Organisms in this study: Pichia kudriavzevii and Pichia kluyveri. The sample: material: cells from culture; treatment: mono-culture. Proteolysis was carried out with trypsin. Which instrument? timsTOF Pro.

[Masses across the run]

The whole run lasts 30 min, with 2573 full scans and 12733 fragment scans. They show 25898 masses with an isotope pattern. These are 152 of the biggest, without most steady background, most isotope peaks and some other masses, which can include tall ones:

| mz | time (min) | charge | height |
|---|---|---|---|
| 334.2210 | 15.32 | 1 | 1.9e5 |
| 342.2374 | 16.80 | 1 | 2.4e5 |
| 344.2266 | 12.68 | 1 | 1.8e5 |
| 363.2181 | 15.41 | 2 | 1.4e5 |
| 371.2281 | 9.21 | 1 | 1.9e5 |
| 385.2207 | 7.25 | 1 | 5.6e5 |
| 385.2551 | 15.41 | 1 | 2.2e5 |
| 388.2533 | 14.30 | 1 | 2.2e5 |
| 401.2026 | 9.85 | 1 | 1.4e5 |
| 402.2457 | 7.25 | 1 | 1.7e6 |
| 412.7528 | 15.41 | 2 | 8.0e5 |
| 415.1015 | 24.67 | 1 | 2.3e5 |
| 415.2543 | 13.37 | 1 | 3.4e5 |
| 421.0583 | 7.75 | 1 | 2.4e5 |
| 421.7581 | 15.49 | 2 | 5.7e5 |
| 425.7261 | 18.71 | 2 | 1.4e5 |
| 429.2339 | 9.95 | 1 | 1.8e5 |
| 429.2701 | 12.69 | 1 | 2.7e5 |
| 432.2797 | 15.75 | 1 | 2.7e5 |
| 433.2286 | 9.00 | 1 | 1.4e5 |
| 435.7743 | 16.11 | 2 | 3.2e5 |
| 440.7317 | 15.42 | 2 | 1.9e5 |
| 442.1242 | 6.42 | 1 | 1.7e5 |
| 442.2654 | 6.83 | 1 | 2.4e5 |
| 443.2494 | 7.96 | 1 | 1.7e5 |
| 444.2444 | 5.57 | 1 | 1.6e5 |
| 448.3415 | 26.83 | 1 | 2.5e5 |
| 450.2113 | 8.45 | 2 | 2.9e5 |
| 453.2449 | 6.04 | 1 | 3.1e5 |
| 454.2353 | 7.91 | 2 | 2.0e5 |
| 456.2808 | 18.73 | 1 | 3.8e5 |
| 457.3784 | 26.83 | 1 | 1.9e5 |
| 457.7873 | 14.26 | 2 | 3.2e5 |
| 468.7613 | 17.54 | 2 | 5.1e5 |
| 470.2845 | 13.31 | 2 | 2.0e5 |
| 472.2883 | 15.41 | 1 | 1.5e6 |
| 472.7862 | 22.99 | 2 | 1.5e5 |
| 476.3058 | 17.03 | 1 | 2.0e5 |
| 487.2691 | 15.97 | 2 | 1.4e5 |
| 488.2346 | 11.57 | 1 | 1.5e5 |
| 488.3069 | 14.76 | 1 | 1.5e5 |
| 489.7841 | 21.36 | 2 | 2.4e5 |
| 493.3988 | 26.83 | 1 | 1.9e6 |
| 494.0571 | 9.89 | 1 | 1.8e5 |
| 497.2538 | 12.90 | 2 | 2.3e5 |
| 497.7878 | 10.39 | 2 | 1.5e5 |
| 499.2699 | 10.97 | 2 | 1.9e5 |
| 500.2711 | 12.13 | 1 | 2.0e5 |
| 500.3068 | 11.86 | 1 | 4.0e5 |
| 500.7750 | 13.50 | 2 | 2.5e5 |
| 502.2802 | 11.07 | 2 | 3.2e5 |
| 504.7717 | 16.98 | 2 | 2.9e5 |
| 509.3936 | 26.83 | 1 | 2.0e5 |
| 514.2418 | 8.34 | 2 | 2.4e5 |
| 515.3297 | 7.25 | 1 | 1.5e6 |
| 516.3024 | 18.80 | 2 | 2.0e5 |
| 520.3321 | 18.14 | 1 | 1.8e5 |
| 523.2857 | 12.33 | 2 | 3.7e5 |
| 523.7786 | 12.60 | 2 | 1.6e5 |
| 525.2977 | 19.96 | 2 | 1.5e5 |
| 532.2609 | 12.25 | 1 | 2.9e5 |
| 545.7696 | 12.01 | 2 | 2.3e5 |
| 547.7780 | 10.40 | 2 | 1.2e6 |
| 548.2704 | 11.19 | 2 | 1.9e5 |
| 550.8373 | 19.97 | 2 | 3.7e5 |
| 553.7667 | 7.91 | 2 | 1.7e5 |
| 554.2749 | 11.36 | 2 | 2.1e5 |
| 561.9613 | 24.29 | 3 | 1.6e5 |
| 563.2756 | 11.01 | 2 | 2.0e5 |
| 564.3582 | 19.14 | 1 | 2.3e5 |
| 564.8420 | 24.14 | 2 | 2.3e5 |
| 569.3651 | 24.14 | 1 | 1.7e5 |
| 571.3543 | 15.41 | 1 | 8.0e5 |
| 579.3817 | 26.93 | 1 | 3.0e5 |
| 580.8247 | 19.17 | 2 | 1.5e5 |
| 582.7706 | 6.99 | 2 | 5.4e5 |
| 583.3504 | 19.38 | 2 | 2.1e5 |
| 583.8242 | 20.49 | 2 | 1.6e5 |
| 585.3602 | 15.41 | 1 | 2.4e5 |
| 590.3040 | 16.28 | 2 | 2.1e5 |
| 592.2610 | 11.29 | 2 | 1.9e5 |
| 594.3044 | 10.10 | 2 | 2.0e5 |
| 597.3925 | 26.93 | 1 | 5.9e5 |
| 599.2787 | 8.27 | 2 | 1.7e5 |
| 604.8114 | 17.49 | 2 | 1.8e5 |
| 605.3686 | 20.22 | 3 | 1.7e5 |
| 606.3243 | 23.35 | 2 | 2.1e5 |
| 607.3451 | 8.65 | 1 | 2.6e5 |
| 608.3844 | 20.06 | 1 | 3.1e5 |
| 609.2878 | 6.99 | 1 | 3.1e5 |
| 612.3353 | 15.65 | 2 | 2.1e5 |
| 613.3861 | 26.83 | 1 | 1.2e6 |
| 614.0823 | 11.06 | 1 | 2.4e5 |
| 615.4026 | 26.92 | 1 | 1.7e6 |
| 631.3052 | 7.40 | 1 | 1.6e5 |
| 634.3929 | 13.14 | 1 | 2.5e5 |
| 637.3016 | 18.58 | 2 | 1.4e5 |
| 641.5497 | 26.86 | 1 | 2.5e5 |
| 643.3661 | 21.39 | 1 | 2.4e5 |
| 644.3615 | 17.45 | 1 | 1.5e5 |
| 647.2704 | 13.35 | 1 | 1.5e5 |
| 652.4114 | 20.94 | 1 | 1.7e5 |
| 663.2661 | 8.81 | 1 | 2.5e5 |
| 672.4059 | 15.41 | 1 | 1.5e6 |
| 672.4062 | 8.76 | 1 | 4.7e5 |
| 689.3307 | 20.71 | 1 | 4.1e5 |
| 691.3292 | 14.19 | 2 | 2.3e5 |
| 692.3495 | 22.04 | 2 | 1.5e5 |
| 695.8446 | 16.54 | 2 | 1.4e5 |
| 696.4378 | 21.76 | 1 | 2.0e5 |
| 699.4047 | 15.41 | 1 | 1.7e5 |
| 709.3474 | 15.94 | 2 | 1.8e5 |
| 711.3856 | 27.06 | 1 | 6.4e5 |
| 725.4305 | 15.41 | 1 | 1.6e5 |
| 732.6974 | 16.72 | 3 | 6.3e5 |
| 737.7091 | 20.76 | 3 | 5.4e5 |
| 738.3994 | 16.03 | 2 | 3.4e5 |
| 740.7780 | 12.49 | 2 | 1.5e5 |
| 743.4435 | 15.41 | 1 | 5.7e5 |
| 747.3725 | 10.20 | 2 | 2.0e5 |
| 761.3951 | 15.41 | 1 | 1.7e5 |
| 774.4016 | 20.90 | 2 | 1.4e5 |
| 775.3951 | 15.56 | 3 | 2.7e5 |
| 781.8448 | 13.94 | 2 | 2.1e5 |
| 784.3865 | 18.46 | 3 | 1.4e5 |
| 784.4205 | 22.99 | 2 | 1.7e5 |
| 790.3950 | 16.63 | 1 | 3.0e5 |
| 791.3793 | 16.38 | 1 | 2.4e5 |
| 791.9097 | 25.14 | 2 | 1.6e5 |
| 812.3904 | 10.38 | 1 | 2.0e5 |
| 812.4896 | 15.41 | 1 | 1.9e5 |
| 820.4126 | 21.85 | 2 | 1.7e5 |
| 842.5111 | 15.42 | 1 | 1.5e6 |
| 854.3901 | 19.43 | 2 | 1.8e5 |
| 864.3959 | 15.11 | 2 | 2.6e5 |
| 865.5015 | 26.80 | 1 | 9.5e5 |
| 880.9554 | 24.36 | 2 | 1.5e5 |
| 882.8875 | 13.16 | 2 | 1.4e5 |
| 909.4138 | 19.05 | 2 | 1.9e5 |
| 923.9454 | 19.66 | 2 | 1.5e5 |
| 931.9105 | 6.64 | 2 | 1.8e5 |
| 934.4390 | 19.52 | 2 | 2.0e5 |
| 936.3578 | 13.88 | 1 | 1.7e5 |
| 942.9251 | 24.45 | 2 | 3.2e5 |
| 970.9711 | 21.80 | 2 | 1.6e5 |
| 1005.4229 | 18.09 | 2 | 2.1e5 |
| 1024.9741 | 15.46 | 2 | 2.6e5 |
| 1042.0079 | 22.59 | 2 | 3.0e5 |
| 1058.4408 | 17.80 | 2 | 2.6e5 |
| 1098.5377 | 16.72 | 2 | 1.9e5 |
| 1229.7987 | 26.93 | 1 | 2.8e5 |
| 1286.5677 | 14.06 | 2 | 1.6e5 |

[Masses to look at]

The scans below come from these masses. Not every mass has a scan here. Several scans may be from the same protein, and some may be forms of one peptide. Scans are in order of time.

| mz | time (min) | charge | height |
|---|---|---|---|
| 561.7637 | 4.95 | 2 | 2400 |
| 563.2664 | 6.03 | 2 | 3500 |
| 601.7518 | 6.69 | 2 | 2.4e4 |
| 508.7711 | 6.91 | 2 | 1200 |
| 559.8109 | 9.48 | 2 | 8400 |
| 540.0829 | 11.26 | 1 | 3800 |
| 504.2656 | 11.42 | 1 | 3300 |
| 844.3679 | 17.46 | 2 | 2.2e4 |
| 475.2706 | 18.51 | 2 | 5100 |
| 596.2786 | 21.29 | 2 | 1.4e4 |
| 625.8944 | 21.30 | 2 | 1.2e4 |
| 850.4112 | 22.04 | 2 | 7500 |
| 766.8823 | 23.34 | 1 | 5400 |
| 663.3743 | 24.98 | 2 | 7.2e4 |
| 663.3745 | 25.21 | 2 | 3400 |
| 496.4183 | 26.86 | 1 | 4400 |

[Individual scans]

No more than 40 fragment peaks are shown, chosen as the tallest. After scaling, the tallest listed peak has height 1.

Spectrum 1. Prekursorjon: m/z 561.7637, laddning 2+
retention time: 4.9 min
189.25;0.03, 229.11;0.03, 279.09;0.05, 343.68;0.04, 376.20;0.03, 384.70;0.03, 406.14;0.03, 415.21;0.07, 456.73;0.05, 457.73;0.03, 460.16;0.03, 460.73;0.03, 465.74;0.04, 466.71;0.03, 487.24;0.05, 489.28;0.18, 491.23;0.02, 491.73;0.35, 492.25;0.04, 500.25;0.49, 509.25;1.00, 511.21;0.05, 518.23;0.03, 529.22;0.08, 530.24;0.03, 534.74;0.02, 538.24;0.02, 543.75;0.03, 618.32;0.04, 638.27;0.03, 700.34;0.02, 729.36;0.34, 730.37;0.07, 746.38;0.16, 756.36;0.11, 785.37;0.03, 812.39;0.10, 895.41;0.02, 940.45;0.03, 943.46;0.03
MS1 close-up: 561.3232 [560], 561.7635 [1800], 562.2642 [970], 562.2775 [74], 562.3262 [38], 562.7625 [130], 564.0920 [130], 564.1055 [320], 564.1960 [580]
Peptide: unassigned

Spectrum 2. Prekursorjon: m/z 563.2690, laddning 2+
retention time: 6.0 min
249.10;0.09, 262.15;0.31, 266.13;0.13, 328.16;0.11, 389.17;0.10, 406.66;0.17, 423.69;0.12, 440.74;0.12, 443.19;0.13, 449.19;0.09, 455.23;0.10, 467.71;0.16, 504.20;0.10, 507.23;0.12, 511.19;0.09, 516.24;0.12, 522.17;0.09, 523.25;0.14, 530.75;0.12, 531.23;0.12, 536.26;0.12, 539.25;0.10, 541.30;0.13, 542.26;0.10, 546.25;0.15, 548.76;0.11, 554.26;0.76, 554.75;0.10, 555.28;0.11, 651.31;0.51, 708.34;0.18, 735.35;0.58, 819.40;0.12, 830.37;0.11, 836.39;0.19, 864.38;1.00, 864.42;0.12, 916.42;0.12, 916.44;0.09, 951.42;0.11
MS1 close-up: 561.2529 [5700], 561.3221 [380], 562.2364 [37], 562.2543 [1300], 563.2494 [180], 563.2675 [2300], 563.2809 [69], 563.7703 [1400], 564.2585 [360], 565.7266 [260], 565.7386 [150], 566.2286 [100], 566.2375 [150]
Peptide: SSSRGPYESR
Assignment confidence: high
Assignments:
262.15 y(2)
423.69 b(8)-H2O++
467.71 y(8)-NH3++
554.26 y(4)
554.75 precursor-NH3++
651.31 y(5)
708.34 y(6)
735.35 b(7)
836.39 a(8)
864.38 b(8)
864.42 y(7)
951.42 b(9)

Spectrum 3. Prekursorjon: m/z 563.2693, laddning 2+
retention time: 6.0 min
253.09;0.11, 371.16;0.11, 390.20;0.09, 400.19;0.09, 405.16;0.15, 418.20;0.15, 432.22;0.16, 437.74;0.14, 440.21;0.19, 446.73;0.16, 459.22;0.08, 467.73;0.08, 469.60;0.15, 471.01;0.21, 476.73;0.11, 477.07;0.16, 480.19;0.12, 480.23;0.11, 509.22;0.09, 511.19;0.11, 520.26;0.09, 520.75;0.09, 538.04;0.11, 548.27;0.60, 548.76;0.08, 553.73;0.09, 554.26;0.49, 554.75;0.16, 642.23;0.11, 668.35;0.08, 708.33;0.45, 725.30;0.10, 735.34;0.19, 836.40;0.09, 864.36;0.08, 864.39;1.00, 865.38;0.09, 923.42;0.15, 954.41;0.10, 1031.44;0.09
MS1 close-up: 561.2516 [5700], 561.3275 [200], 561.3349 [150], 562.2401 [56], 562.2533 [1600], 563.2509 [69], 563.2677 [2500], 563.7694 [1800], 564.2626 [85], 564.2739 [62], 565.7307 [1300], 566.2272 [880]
Same precursor as scan 2 and at about the same time. The peaks in common include scan 2's b(7), b(8), y(4) and y(6).
Peptide: SSSRGPYESR
Assignment confidence: low
Assignments:
400.19 b(4)-H2O
418.20 b(4)
467.73 y(8)-NH3++
554.26 y(4)
554.75 precursor-NH3++
708.33 y(6)
735.34 b(7)
864.39 b(8)

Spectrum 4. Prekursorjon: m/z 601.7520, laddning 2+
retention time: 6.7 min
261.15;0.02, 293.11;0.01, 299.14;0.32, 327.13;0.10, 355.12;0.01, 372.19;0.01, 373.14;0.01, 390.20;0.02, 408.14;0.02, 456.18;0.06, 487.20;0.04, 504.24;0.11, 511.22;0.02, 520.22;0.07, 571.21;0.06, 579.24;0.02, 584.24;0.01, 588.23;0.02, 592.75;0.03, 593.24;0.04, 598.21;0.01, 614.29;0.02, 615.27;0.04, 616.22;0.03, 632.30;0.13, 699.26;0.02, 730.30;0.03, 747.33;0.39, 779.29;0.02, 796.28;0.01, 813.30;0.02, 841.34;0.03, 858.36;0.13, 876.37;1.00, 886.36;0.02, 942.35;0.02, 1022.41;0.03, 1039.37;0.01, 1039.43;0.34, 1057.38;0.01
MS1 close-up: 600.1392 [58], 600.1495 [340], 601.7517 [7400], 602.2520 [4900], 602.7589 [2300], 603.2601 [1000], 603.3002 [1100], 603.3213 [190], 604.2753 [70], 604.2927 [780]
Peptide: YYEDQNENK
Assignment confidence: very high
Protein: 1,3-beta-glucanosyltransferase (DAPK24_008890, A0AAV5R0Y8)
Assignments:
261.15 y(2)
293.11 int YE
299.14 a(2)
327.13 b(2)
355.12 int EDQ-H2O
372.19 y(3)-H2O
373.14 int EDQ
390.20 y(3)
408.14 int YED
456.18 b(3)
504.24 y(4)
511.22 y(8)-H2O++
520.22 y(8)++
571.21 b(4)
592.75 precursor-H2O++
593.24 precursor-NH3++
614.29 y(5)-H2O
615.27 y(5)-NH3
632.30 y(5)
699.26 b(5)
730.30 y(6)-NH3
747.33 y(6)
796.28 b(6)-NH3
813.30 b(6)
858.36 y(7)-H2O
876.37 y(7)
942.35 b(7)
1022.41 y(8)-NH3
1039.37 b(8)-NH3
1039.43 y(8)

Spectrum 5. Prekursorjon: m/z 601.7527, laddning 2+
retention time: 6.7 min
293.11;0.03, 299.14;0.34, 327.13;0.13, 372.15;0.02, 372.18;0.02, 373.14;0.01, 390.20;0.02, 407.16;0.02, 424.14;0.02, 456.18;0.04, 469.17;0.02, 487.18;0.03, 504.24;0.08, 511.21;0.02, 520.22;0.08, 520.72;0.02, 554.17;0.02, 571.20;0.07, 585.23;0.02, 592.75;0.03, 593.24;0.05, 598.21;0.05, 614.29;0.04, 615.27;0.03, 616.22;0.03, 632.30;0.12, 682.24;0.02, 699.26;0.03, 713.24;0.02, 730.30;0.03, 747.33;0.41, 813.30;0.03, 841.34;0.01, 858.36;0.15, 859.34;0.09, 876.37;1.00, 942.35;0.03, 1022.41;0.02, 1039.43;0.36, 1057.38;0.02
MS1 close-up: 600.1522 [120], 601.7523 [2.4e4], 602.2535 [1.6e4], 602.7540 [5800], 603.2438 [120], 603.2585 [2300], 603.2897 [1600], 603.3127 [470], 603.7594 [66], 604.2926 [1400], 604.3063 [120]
The same precursor as scan 4 and at about the same time. The peaks in common include scan 4's b(7), y(3), y(4), y(5), y(6), y(7), y(8) and y(8)++.
Peptide: YYEDQNENK
Assignment confidence: very high
Protein: 1,3-beta-glucanosyltransferase (DAPK24_008890, A0AAV5R0Y8)
Assignments:
299.14 a(2)
327.13 b(2)
372.15 int QNE
372.18 y(3)-H2O
390.20 y(3)
456.18 b(3)
487.18 int EDQN
504.24 y(4)
511.21 y(8)-H2O++
520.22 y(8)++
571.20 b(4)
592.75 precursor-H2O++
593.24 precursor-NH3++
614.29 y(5)-H2O
615.27 y(5)-NH3
632.30 y(5)
682.24 b(5)-NH3
699.26 b(5)
730.30 y(6)-NH3
747.33 y(6)
813.30 b(6)
858.36 y(7)-H2O
859.34 y(7)-NH3
876.37 y(7)
942.35 b(7)
1022.41 y(8)-NH3
1039.43 y(8)

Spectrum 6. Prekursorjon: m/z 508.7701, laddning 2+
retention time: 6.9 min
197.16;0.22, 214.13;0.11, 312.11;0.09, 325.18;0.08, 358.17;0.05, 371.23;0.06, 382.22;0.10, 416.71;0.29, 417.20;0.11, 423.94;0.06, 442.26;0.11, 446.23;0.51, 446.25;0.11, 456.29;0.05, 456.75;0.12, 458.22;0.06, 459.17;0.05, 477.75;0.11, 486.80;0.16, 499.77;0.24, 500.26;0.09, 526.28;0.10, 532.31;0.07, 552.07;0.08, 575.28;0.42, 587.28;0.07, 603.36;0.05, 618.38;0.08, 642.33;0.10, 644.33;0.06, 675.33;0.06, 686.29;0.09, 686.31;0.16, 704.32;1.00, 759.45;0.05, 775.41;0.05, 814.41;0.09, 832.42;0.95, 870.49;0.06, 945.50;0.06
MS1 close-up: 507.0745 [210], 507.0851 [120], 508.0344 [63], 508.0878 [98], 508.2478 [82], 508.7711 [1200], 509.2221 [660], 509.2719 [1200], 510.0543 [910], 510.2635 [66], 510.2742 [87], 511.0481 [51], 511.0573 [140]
Peptide: ALKEEAEAR
Assignment confidence: very high
Protein: Ribosomal protein L19 (BOH78_1282, A0A099P135)
Assignments:
358.17 y(3)-NH3
371.23 int LKE
416.71 y(7)++
442.26 b(4)
446.23 y(4)
459.17 int EEAE
499.77 precursor-H2O++
500.26 precursor-NH3++
575.28 y(5)
642.33 b(6)
686.31 y(6)-H2O
704.32 y(6)
814.41 y(7)-H2O
832.42 y(7)
945.50 y(8)

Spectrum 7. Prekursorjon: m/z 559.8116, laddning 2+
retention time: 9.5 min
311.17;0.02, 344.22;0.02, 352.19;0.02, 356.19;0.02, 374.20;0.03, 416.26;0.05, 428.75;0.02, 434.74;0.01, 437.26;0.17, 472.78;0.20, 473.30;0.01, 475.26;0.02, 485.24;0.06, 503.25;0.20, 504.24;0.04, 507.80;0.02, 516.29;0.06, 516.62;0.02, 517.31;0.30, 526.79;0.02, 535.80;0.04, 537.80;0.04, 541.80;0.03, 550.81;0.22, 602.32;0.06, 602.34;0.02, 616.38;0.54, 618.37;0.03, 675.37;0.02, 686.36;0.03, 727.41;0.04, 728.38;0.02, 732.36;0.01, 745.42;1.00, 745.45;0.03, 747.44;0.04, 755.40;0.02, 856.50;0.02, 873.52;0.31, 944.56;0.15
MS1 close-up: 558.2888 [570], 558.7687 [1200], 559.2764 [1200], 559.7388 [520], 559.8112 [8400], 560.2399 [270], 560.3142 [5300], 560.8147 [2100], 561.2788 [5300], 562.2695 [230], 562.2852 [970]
Peptide: SSAKEVTQLR
Assignment confidence: very high
Assignments:
356.19 b(4)-H2O
374.20 b(4)
416.26 y(3)
428.75 y(7)-NH3++
437.26 y(7)++
472.78 y(8)++
485.24 b(5)-H2O
503.25 b(5)
516.29 y(9)++
517.31 y(4)
550.81 precursor-H2O++
602.32 b(6)
616.38 y(5)
727.41 y(6)-H2O
745.42 y(6)
856.50 y(7)-NH3
873.52 y(7)
944.56 y(8)

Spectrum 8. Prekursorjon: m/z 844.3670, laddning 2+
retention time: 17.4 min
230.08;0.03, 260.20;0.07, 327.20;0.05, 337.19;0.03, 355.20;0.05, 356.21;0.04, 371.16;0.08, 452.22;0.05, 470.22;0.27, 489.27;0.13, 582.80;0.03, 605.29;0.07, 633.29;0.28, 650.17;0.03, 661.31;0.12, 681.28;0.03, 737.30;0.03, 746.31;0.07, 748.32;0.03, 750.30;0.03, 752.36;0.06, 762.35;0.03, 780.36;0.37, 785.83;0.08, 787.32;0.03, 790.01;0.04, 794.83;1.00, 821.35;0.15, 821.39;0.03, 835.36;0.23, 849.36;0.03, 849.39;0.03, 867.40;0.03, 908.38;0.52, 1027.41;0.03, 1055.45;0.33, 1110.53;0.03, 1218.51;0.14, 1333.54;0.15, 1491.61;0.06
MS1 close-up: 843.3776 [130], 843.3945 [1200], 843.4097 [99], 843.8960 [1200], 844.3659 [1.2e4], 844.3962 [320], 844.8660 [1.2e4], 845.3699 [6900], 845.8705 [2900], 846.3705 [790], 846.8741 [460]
Peptide: VPSADYFSC(cam)GDNDIK
Assignment confidence: very high
Protein: 1,3-beta-glucanosyltransferase (DAPK24_008890, A0AAV5R0Y8)
Assignments:
260.20 y(2)
337.19 b(4)-H2O
355.20 b(4)
371.16 int PSAD
452.22 b(5)-H2O
470.22 b(5)
489.27 y(4)
605.29 a(6)
633.29 b(6)
661.31 y(6)
681.28 int PSADYF
737.30 y(13)-H2O++
746.31 y(13)++
752.36 a(7)
762.35 b(7)-H2O
780.36 b(7)
785.83 y(14)-H2O++
794.83 y(14)++
821.35 y(7)
835.36 precursor-H2O++
849.39 b(8)-H2O
867.40 b(8)
908.38 y(8)
1027.41 b(9)
1055.45 y(9)
1218.51 y(10)
1333.54 y(11)
1491.61 y(13)

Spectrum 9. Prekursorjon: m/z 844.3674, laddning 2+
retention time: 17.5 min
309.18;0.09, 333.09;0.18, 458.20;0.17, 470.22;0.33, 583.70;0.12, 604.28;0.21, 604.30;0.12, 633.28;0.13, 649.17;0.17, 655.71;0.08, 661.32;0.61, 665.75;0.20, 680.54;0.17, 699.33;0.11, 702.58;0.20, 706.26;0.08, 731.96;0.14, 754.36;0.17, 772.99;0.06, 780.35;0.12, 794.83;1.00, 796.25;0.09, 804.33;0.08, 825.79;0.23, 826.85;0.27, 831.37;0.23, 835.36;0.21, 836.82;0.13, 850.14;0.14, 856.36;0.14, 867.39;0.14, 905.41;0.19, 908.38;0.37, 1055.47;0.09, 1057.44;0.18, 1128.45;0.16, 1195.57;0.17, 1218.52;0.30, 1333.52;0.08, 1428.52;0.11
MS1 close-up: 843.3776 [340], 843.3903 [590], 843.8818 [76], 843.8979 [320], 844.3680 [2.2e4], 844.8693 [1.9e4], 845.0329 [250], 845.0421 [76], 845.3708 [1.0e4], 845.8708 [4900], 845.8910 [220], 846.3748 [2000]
The same precursor as scan 8 and at about the same time. Shared peaks include scan 8's b(7), b(8), y(6), y(8), y(9), y(10), y(11) and y(14)++.
Peptide: VPSADYFSC(cam)GDNDIK
Assignment confidence: very high
Protein: 1,3-beta-glucanosyltransferase (DAPK24_008890, A0AAV5R0Y8)
Assignments:
470.22 b(5)
604.30 y(5)
633.28 b(6)
661.32 y(6)
780.35 b(7)
794.83 y(14)++
804.33 y(7)-NH3
835.36 precursor-H2O++
867.39 b(8)
908.38 y(8)
1055.47 y(9)
1218.52 y(10)
1333.52 y(11)
1428.52 b(13)

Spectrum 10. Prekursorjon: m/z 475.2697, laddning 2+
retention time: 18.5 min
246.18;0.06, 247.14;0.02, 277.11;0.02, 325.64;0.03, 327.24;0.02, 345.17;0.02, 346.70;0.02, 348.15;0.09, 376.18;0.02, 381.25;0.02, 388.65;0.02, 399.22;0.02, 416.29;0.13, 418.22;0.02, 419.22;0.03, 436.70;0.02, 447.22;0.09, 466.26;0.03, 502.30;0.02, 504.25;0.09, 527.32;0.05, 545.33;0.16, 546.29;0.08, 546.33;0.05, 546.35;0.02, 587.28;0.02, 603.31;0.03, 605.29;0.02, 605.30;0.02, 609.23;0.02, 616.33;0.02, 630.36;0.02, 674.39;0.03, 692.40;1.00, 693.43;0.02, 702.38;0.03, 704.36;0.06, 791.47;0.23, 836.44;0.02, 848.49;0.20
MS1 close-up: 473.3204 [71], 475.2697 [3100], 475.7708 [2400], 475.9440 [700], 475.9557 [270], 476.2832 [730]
Peptide: TGVFEAVVK
Assignment confidence: very high
Protein: alcohol dehydrogenase (BOH78_0543, A0A099P1N2)
Assignments:
246.18 y(2)
327.24 y(3)-H2O
346.70 y(6)++
348.15 int FEA
376.18 int VFE
399.22 int EAVV
416.29 y(4)
447.22 int VFEA
466.26 precursor-H2O++
527.32 y(5)-H2O
545.33 y(5)
587.28 b(6)-H2O
605.29 b(6)
674.39 y(6)-H2O
692.40 y(6)
704.36 b(7)
791.47 y(7)
848.49 y(8)

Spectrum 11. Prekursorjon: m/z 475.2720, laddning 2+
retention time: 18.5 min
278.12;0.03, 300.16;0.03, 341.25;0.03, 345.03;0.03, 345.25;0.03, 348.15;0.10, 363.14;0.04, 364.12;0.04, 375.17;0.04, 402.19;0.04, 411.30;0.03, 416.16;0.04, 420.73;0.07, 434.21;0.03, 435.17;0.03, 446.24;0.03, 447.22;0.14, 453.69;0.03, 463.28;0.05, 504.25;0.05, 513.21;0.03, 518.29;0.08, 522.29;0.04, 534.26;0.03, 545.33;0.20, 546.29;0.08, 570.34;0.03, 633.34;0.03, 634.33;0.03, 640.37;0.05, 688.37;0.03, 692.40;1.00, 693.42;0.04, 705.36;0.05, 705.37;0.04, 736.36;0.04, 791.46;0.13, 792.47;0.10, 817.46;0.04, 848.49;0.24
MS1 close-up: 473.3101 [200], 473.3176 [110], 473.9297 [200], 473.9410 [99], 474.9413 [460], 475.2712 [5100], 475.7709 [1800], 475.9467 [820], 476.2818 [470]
The same precursor as scan 10 and at about the same time. The peaks in common include that scan's y(5), y(6), y(7) and y(8).
Peptide: TGVFEAVVK
Assignment confidence: very high
Protein: alcohol dehydrogenase (BOH78_0543, A0A099P1N2)
Assignments:
300.16 int EAV
345.25 y(3)
348.15 int FEA
447.22 int VFEA
534.26 b(5)
545.33 y(5)
692.40 y(6)
791.46 y(7)
848.49 y(8)

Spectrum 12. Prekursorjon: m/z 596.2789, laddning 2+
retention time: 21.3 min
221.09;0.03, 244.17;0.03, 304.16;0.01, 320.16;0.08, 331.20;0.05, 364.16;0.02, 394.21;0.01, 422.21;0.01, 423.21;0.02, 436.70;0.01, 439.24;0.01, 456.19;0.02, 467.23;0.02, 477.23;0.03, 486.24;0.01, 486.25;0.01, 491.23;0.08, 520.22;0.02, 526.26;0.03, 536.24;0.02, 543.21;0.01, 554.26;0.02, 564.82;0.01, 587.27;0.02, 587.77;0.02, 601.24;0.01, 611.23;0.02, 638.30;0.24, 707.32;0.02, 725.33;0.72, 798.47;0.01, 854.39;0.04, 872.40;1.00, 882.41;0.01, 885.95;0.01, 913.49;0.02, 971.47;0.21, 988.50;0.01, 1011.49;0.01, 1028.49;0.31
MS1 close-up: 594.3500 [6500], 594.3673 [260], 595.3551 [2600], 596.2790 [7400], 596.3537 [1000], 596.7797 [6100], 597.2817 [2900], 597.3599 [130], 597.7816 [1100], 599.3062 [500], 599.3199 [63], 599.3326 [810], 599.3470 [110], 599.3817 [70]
Peptide: YGVFSFC(cam)SPK
Assignment confidence: very high
Protein: 1,3-beta-glucanosyltransferase (DAPK24_008890, A0AAV5R0Y8)
Assignments:
221.09 b(2)
244.17 y(2)
304.16 int GVF
320.16 b(3)
331.20 y(3)
436.70 y(7)++
439.24 a(4)
467.23 b(4)
477.23 y(8)-H2O++
486.24 y(8)++
491.23 y(4)
526.26 a(5)
536.24 b(5)-H2O
554.26 b(5)
587.27 precursor-H2O++
587.77 precursor-NH3++
638.30 y(5)
707.32 y(6)-H2O
725.33 y(6)
854.39 y(7)-H2O
872.40 y(7)
971.47 y(8)
1028.49 y(9)

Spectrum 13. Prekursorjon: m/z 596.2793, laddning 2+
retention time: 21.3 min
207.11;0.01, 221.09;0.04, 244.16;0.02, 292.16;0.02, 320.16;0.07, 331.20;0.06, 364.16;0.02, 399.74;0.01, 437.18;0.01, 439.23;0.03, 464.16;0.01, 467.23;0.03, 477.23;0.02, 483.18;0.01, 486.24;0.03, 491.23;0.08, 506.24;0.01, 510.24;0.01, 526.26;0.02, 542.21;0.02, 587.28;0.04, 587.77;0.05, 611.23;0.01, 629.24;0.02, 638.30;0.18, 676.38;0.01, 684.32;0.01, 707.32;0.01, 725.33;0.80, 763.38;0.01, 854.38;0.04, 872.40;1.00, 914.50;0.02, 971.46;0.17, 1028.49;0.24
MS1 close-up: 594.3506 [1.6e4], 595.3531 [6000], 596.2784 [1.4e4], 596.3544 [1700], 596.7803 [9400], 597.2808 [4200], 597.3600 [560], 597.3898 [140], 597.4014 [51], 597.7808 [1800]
Same precursor as scan 12 and at about the same time. Recurring here: that scan's y(3), y(4), y(5), y(6), y(7), y(8), y(8)++ and y(9).
Peptide: YGVFSFC(cam)SPK
Assignment confidence: very high
Protein: 1,3-beta-glucanosyltransferase (DAPK24_008890, A0AAV5R0Y8)
Assignments:
221.09 b(2)
244.16 y(2)
292.16 a(3)
320.16 b(3)
331.20 y(3)
439.23 a(4)
467.23 b(4)
477.23 y(8)-H2O++
486.24 y(8)++
491.23 y(4)
506.24 y(9)-NH3++
542.21 int FSFC(cam)
587.28 precursor-H2O++
587.77 precursor-NH3++
638.30 y(5)
707.32 y(6)-H2O
725.33 y(6)
854.38 y(7)-H2O
872.40 y(7)
971.46 y(8)
1028.49 y(9)

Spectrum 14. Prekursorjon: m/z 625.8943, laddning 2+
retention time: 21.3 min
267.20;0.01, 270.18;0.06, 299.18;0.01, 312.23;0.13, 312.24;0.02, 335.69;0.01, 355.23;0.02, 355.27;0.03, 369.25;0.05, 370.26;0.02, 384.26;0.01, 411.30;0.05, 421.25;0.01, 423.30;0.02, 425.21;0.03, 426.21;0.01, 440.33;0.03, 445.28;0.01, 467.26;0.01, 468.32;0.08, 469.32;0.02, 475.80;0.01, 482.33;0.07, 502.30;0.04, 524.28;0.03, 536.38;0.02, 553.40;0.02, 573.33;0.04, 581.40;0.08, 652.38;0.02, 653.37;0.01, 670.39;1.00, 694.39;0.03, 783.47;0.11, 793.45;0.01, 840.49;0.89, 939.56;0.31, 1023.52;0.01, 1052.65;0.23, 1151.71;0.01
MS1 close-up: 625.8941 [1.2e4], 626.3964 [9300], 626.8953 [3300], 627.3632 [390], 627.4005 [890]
Peptide: VVLVGLPAGAQVK
Assignment confidence: very high
Protein: alcohol dehydrogenase (BOH78_0543, A0A099P1N2)
Assignments:
270.18 int LVG
312.23 b(3)
411.30 b(4)
425.21 int PAGAQ
440.33 a(5)
445.28 y(4)
468.32 b(5)
502.30 y(5)
524.28 int PAGAQV
553.40 a(6)
573.33 y(6)
581.40 b(6)
670.39 y(7)
783.47 y(8)
840.49 y(9)
939.56 y(10)
1052.65 y(11)
1151.71 y(12)

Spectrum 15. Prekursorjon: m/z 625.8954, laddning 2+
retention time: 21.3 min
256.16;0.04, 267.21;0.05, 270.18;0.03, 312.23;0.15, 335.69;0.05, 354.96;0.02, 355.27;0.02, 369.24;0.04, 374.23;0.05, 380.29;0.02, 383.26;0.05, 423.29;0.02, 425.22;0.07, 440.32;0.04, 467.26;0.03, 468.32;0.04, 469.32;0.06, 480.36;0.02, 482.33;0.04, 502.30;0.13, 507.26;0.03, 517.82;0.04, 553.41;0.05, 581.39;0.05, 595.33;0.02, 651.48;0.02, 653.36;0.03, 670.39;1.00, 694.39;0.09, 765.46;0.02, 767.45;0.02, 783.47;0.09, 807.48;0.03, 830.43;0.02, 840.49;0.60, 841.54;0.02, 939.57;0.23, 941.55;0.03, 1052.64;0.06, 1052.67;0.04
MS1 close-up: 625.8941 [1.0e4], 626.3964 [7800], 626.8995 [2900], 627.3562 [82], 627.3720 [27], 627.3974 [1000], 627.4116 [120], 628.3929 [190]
The same precursor as scan 14 and at about the same time. Recurring here: that scan's b(5), b(6), y(5), y(7), y(8), y(9), y(10) and y(11).
Peptide: VVLVGLPAGAQVK
Assignment confidence: very high
Protein: alcohol dehydrogenase (BOH78_0543, A0A099P1N2)
Assignments:
312.23 b(3)
335.69 y(7)++
383.26 int LVGL
425.22 int PAGAQ
440.32 a(5)
468.32 b(5)
502.30 y(5)
553.41 a(6)
581.39 b(6)
653.36 y(7)-NH3
670.39 y(7)
783.47 y(8)
840.49 y(9)
939.57 y(10)
1052.64 y(11)

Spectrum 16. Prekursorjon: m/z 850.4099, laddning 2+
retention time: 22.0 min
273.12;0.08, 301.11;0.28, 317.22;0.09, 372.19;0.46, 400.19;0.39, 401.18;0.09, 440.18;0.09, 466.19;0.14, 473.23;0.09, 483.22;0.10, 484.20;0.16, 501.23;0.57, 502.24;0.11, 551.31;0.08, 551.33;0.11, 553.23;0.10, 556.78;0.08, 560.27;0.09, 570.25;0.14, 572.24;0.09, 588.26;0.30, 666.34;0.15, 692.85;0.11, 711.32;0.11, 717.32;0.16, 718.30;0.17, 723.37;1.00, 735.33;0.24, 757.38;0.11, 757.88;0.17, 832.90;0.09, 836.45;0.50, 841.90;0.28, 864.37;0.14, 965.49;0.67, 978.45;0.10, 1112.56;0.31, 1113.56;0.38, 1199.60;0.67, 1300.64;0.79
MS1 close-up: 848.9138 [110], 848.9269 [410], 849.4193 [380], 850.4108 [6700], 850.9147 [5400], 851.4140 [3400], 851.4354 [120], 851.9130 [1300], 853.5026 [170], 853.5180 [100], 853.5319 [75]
Peptide: GENVTSFEIGDYAGIK
Assignment confidence: very high
Protein: alcohol dehydrogenase (BOH78_0543, A0A099P1N2)
Assignments:
273.12 a(3)
301.11 b(3)
317.22 y(3)
372.19 a(4)
400.19 b(4)
473.23 a(5)
483.22 b(5)-H2O
484.20 b(5)-NH3
501.23 b(5)
551.31 y(5)
556.78 y(10)++
560.27 a(6)
570.25 b(6)-H2O
588.26 b(6)
666.34 y(6)
717.32 b(7)-H2O
718.30 b(7)-NH3
723.37 y(7)
735.33 b(7)
757.38 y(14)++
757.88 y(14)++ 13C
836.45 y(8)
841.90 precursor-NH3++
864.37 b(8)
965.49 y(9)
1112.56 y(10)
1113.56 y(10) 13C
1199.60 y(11)
1300.64 y(12)

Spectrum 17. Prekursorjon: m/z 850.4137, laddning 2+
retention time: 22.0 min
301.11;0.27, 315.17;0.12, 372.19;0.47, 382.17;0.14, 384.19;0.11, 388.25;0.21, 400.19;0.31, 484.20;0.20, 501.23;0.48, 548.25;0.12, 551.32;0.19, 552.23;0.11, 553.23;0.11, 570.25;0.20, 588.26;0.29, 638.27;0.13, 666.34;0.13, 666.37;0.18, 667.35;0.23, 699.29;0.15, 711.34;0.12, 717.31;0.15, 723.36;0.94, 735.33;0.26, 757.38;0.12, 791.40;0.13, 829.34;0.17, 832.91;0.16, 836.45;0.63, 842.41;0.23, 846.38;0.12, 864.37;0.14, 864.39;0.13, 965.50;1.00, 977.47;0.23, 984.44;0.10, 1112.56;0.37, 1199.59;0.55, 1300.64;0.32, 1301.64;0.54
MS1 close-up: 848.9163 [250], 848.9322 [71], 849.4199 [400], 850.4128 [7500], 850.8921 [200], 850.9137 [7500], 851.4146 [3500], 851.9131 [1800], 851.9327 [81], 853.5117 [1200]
The same precursor as scan 16 and at about the same time. Shared peaks include that scan's y(6), y(7), y(8), y(9), y(10), y(11), y(12) and y(14)++.
Peptide: GENVTSFEIGDYAGIK
Assignment confidence: very high
Protein: alcohol dehydrogenase (BOH78_0543, A0A099P1N2)
Assignments:
301.11 b(3)
372.19 a(4)
382.17 b(4)-H2O
388.25 y(4)
400.19 b(4)
484.20 b(5)-NH3
501.23 b(5)
551.32 y(5)
570.25 b(6)-H2O
588.26 b(6)
666.34 y(6)
717.31 b(7)-H2O
723.36 y(7)
735.33 b(7)
757.38 y(14)++
836.45 y(8)
864.37 b(8)
965.50 y(9)
977.47 b(9)
1112.56 y(10)
1199.59 y(11)
1300.64 y(12)

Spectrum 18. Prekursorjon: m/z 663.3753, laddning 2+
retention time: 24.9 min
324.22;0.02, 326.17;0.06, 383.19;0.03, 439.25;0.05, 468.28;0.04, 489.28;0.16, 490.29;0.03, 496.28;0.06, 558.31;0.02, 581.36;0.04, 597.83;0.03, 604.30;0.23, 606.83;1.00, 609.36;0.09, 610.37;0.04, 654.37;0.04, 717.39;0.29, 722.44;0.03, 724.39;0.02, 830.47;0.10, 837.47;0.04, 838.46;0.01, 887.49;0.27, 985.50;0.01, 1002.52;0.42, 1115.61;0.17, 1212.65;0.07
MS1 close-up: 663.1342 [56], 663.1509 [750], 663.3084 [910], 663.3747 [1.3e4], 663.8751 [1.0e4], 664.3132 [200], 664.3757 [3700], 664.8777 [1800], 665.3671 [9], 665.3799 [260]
Peptide: IPIDGLIDSLNR
Assignment confidence: very high
Protein: Msb2 protein (DAPK24_014000, A0AAV5R0S8)
Assignments:
324.22 b(3)
326.17 int PID
383.19 int PIDG
439.25 b(4)
468.28 a(5)
489.28 y(4)
496.28 b(5)
558.31 y(10)++
581.36 a(6)
597.83 y(11)-H2O++
604.30 y(5)
606.83 y(11)++
609.36 b(6)
654.37 precursor-H2O++
717.39 y(6)
722.44 b(7)
830.47 y(7)
837.47 b(8)
887.49 y(8)
985.50 y(9)-NH3
1002.52 y(9)
1115.61 y(10)
1212.65 y(11)

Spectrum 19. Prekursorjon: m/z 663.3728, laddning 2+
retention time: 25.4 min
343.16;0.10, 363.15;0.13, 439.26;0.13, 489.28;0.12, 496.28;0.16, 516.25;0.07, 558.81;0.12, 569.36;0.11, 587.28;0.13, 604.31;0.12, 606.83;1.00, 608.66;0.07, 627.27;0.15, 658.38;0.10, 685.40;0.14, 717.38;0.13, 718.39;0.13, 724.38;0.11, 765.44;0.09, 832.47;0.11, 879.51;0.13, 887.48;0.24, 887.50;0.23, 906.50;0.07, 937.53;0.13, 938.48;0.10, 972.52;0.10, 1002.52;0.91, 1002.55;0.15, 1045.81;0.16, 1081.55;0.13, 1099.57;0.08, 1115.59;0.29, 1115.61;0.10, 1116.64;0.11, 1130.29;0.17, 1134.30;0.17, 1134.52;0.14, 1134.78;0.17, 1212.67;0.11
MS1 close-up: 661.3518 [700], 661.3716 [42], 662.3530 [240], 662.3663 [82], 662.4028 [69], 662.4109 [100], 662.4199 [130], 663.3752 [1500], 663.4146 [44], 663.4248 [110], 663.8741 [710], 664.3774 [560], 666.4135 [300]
The same precursor as scan 18 and at about the same time. Shared peaks include scan 18's y(4), y(5), y(6), y(8), y(9), y(10), y(11) and y(11)++.
Peptide: IPIDGLIDSLNR
Assignment confidence: very high
Protein: Msb2 protein (DAPK24_014000, A0AAV5R0S8)
Assignments:
439.26 b(4)
489.28 y(4)
496.28 b(5)
587.28 y(5)-NH3
604.31 y(5)
606.83 y(11)++
717.38 y(6)
887.50 y(8)
906.50 b(9)-H2O
1002.52 y(9)
1115.61 y(10)
1212.67 y(11)

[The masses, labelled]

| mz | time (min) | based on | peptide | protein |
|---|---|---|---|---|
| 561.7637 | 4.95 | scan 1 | unlabelled | - |
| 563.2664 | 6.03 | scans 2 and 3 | SSSRGPYESR | - |
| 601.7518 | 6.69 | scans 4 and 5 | YYEDQNENK | 1,3-beta-glucanosyltransferase (A0AAV5R0Y8) |
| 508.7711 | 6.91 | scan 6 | ALKEEAEAR | Ribosomal protein L19 (A0A099P135) |
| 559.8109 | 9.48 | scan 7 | SSAKEVTQLR | - |
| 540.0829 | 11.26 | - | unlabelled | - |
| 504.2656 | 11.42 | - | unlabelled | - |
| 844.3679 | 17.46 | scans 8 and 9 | VPSADYFSC(cam)GDNDIK | 1,3-beta-glucanosyltransferase (A0AAV5R0Y8) |
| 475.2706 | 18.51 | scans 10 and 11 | TGVFEAVVK | alcohol dehydrogenase (A0A099P1N2) |
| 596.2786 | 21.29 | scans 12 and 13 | YGVFSFC(cam)SPK | 1,3-beta-glucanosyltransferase (A0AAV5R0Y8) |
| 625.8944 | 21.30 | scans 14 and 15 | VVLVGLPAGAQVK | alcohol dehydrogenase (A0A099P1N2) |
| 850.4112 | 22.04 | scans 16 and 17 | GENVTSFEIGDYAGIK | alcohol dehydrogenase (A0A099P1N2) |
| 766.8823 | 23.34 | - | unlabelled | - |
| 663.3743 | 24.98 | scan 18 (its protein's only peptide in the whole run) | IPIDGLIDSLNR | Msb2 protein (A0AAV5R0S8) (rests on one peptide) |
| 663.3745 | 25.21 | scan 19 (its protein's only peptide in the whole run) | IPIDGLIDSLNR | Msb2 protein (A0AAV5R0S8) (rests on one peptide) |
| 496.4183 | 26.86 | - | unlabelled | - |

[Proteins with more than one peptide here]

- Scans 4, 5, 8, 9, 12 and 13: 3 peptides of 1,3-beta-glucanosyltransferase (DAPK24_008890, A0AAV5R0Y8). These scans cover residues 207-221, 414-423 and 433-441 of its 551 residues.
- Scans 10, 11, 14, 15, 16 and 17: 3 peptides of alcohol dehydrogenase (BOH78_0543, A0A099P1N2). These scans cover residues 79-94 and 268-289 of its 350 residues.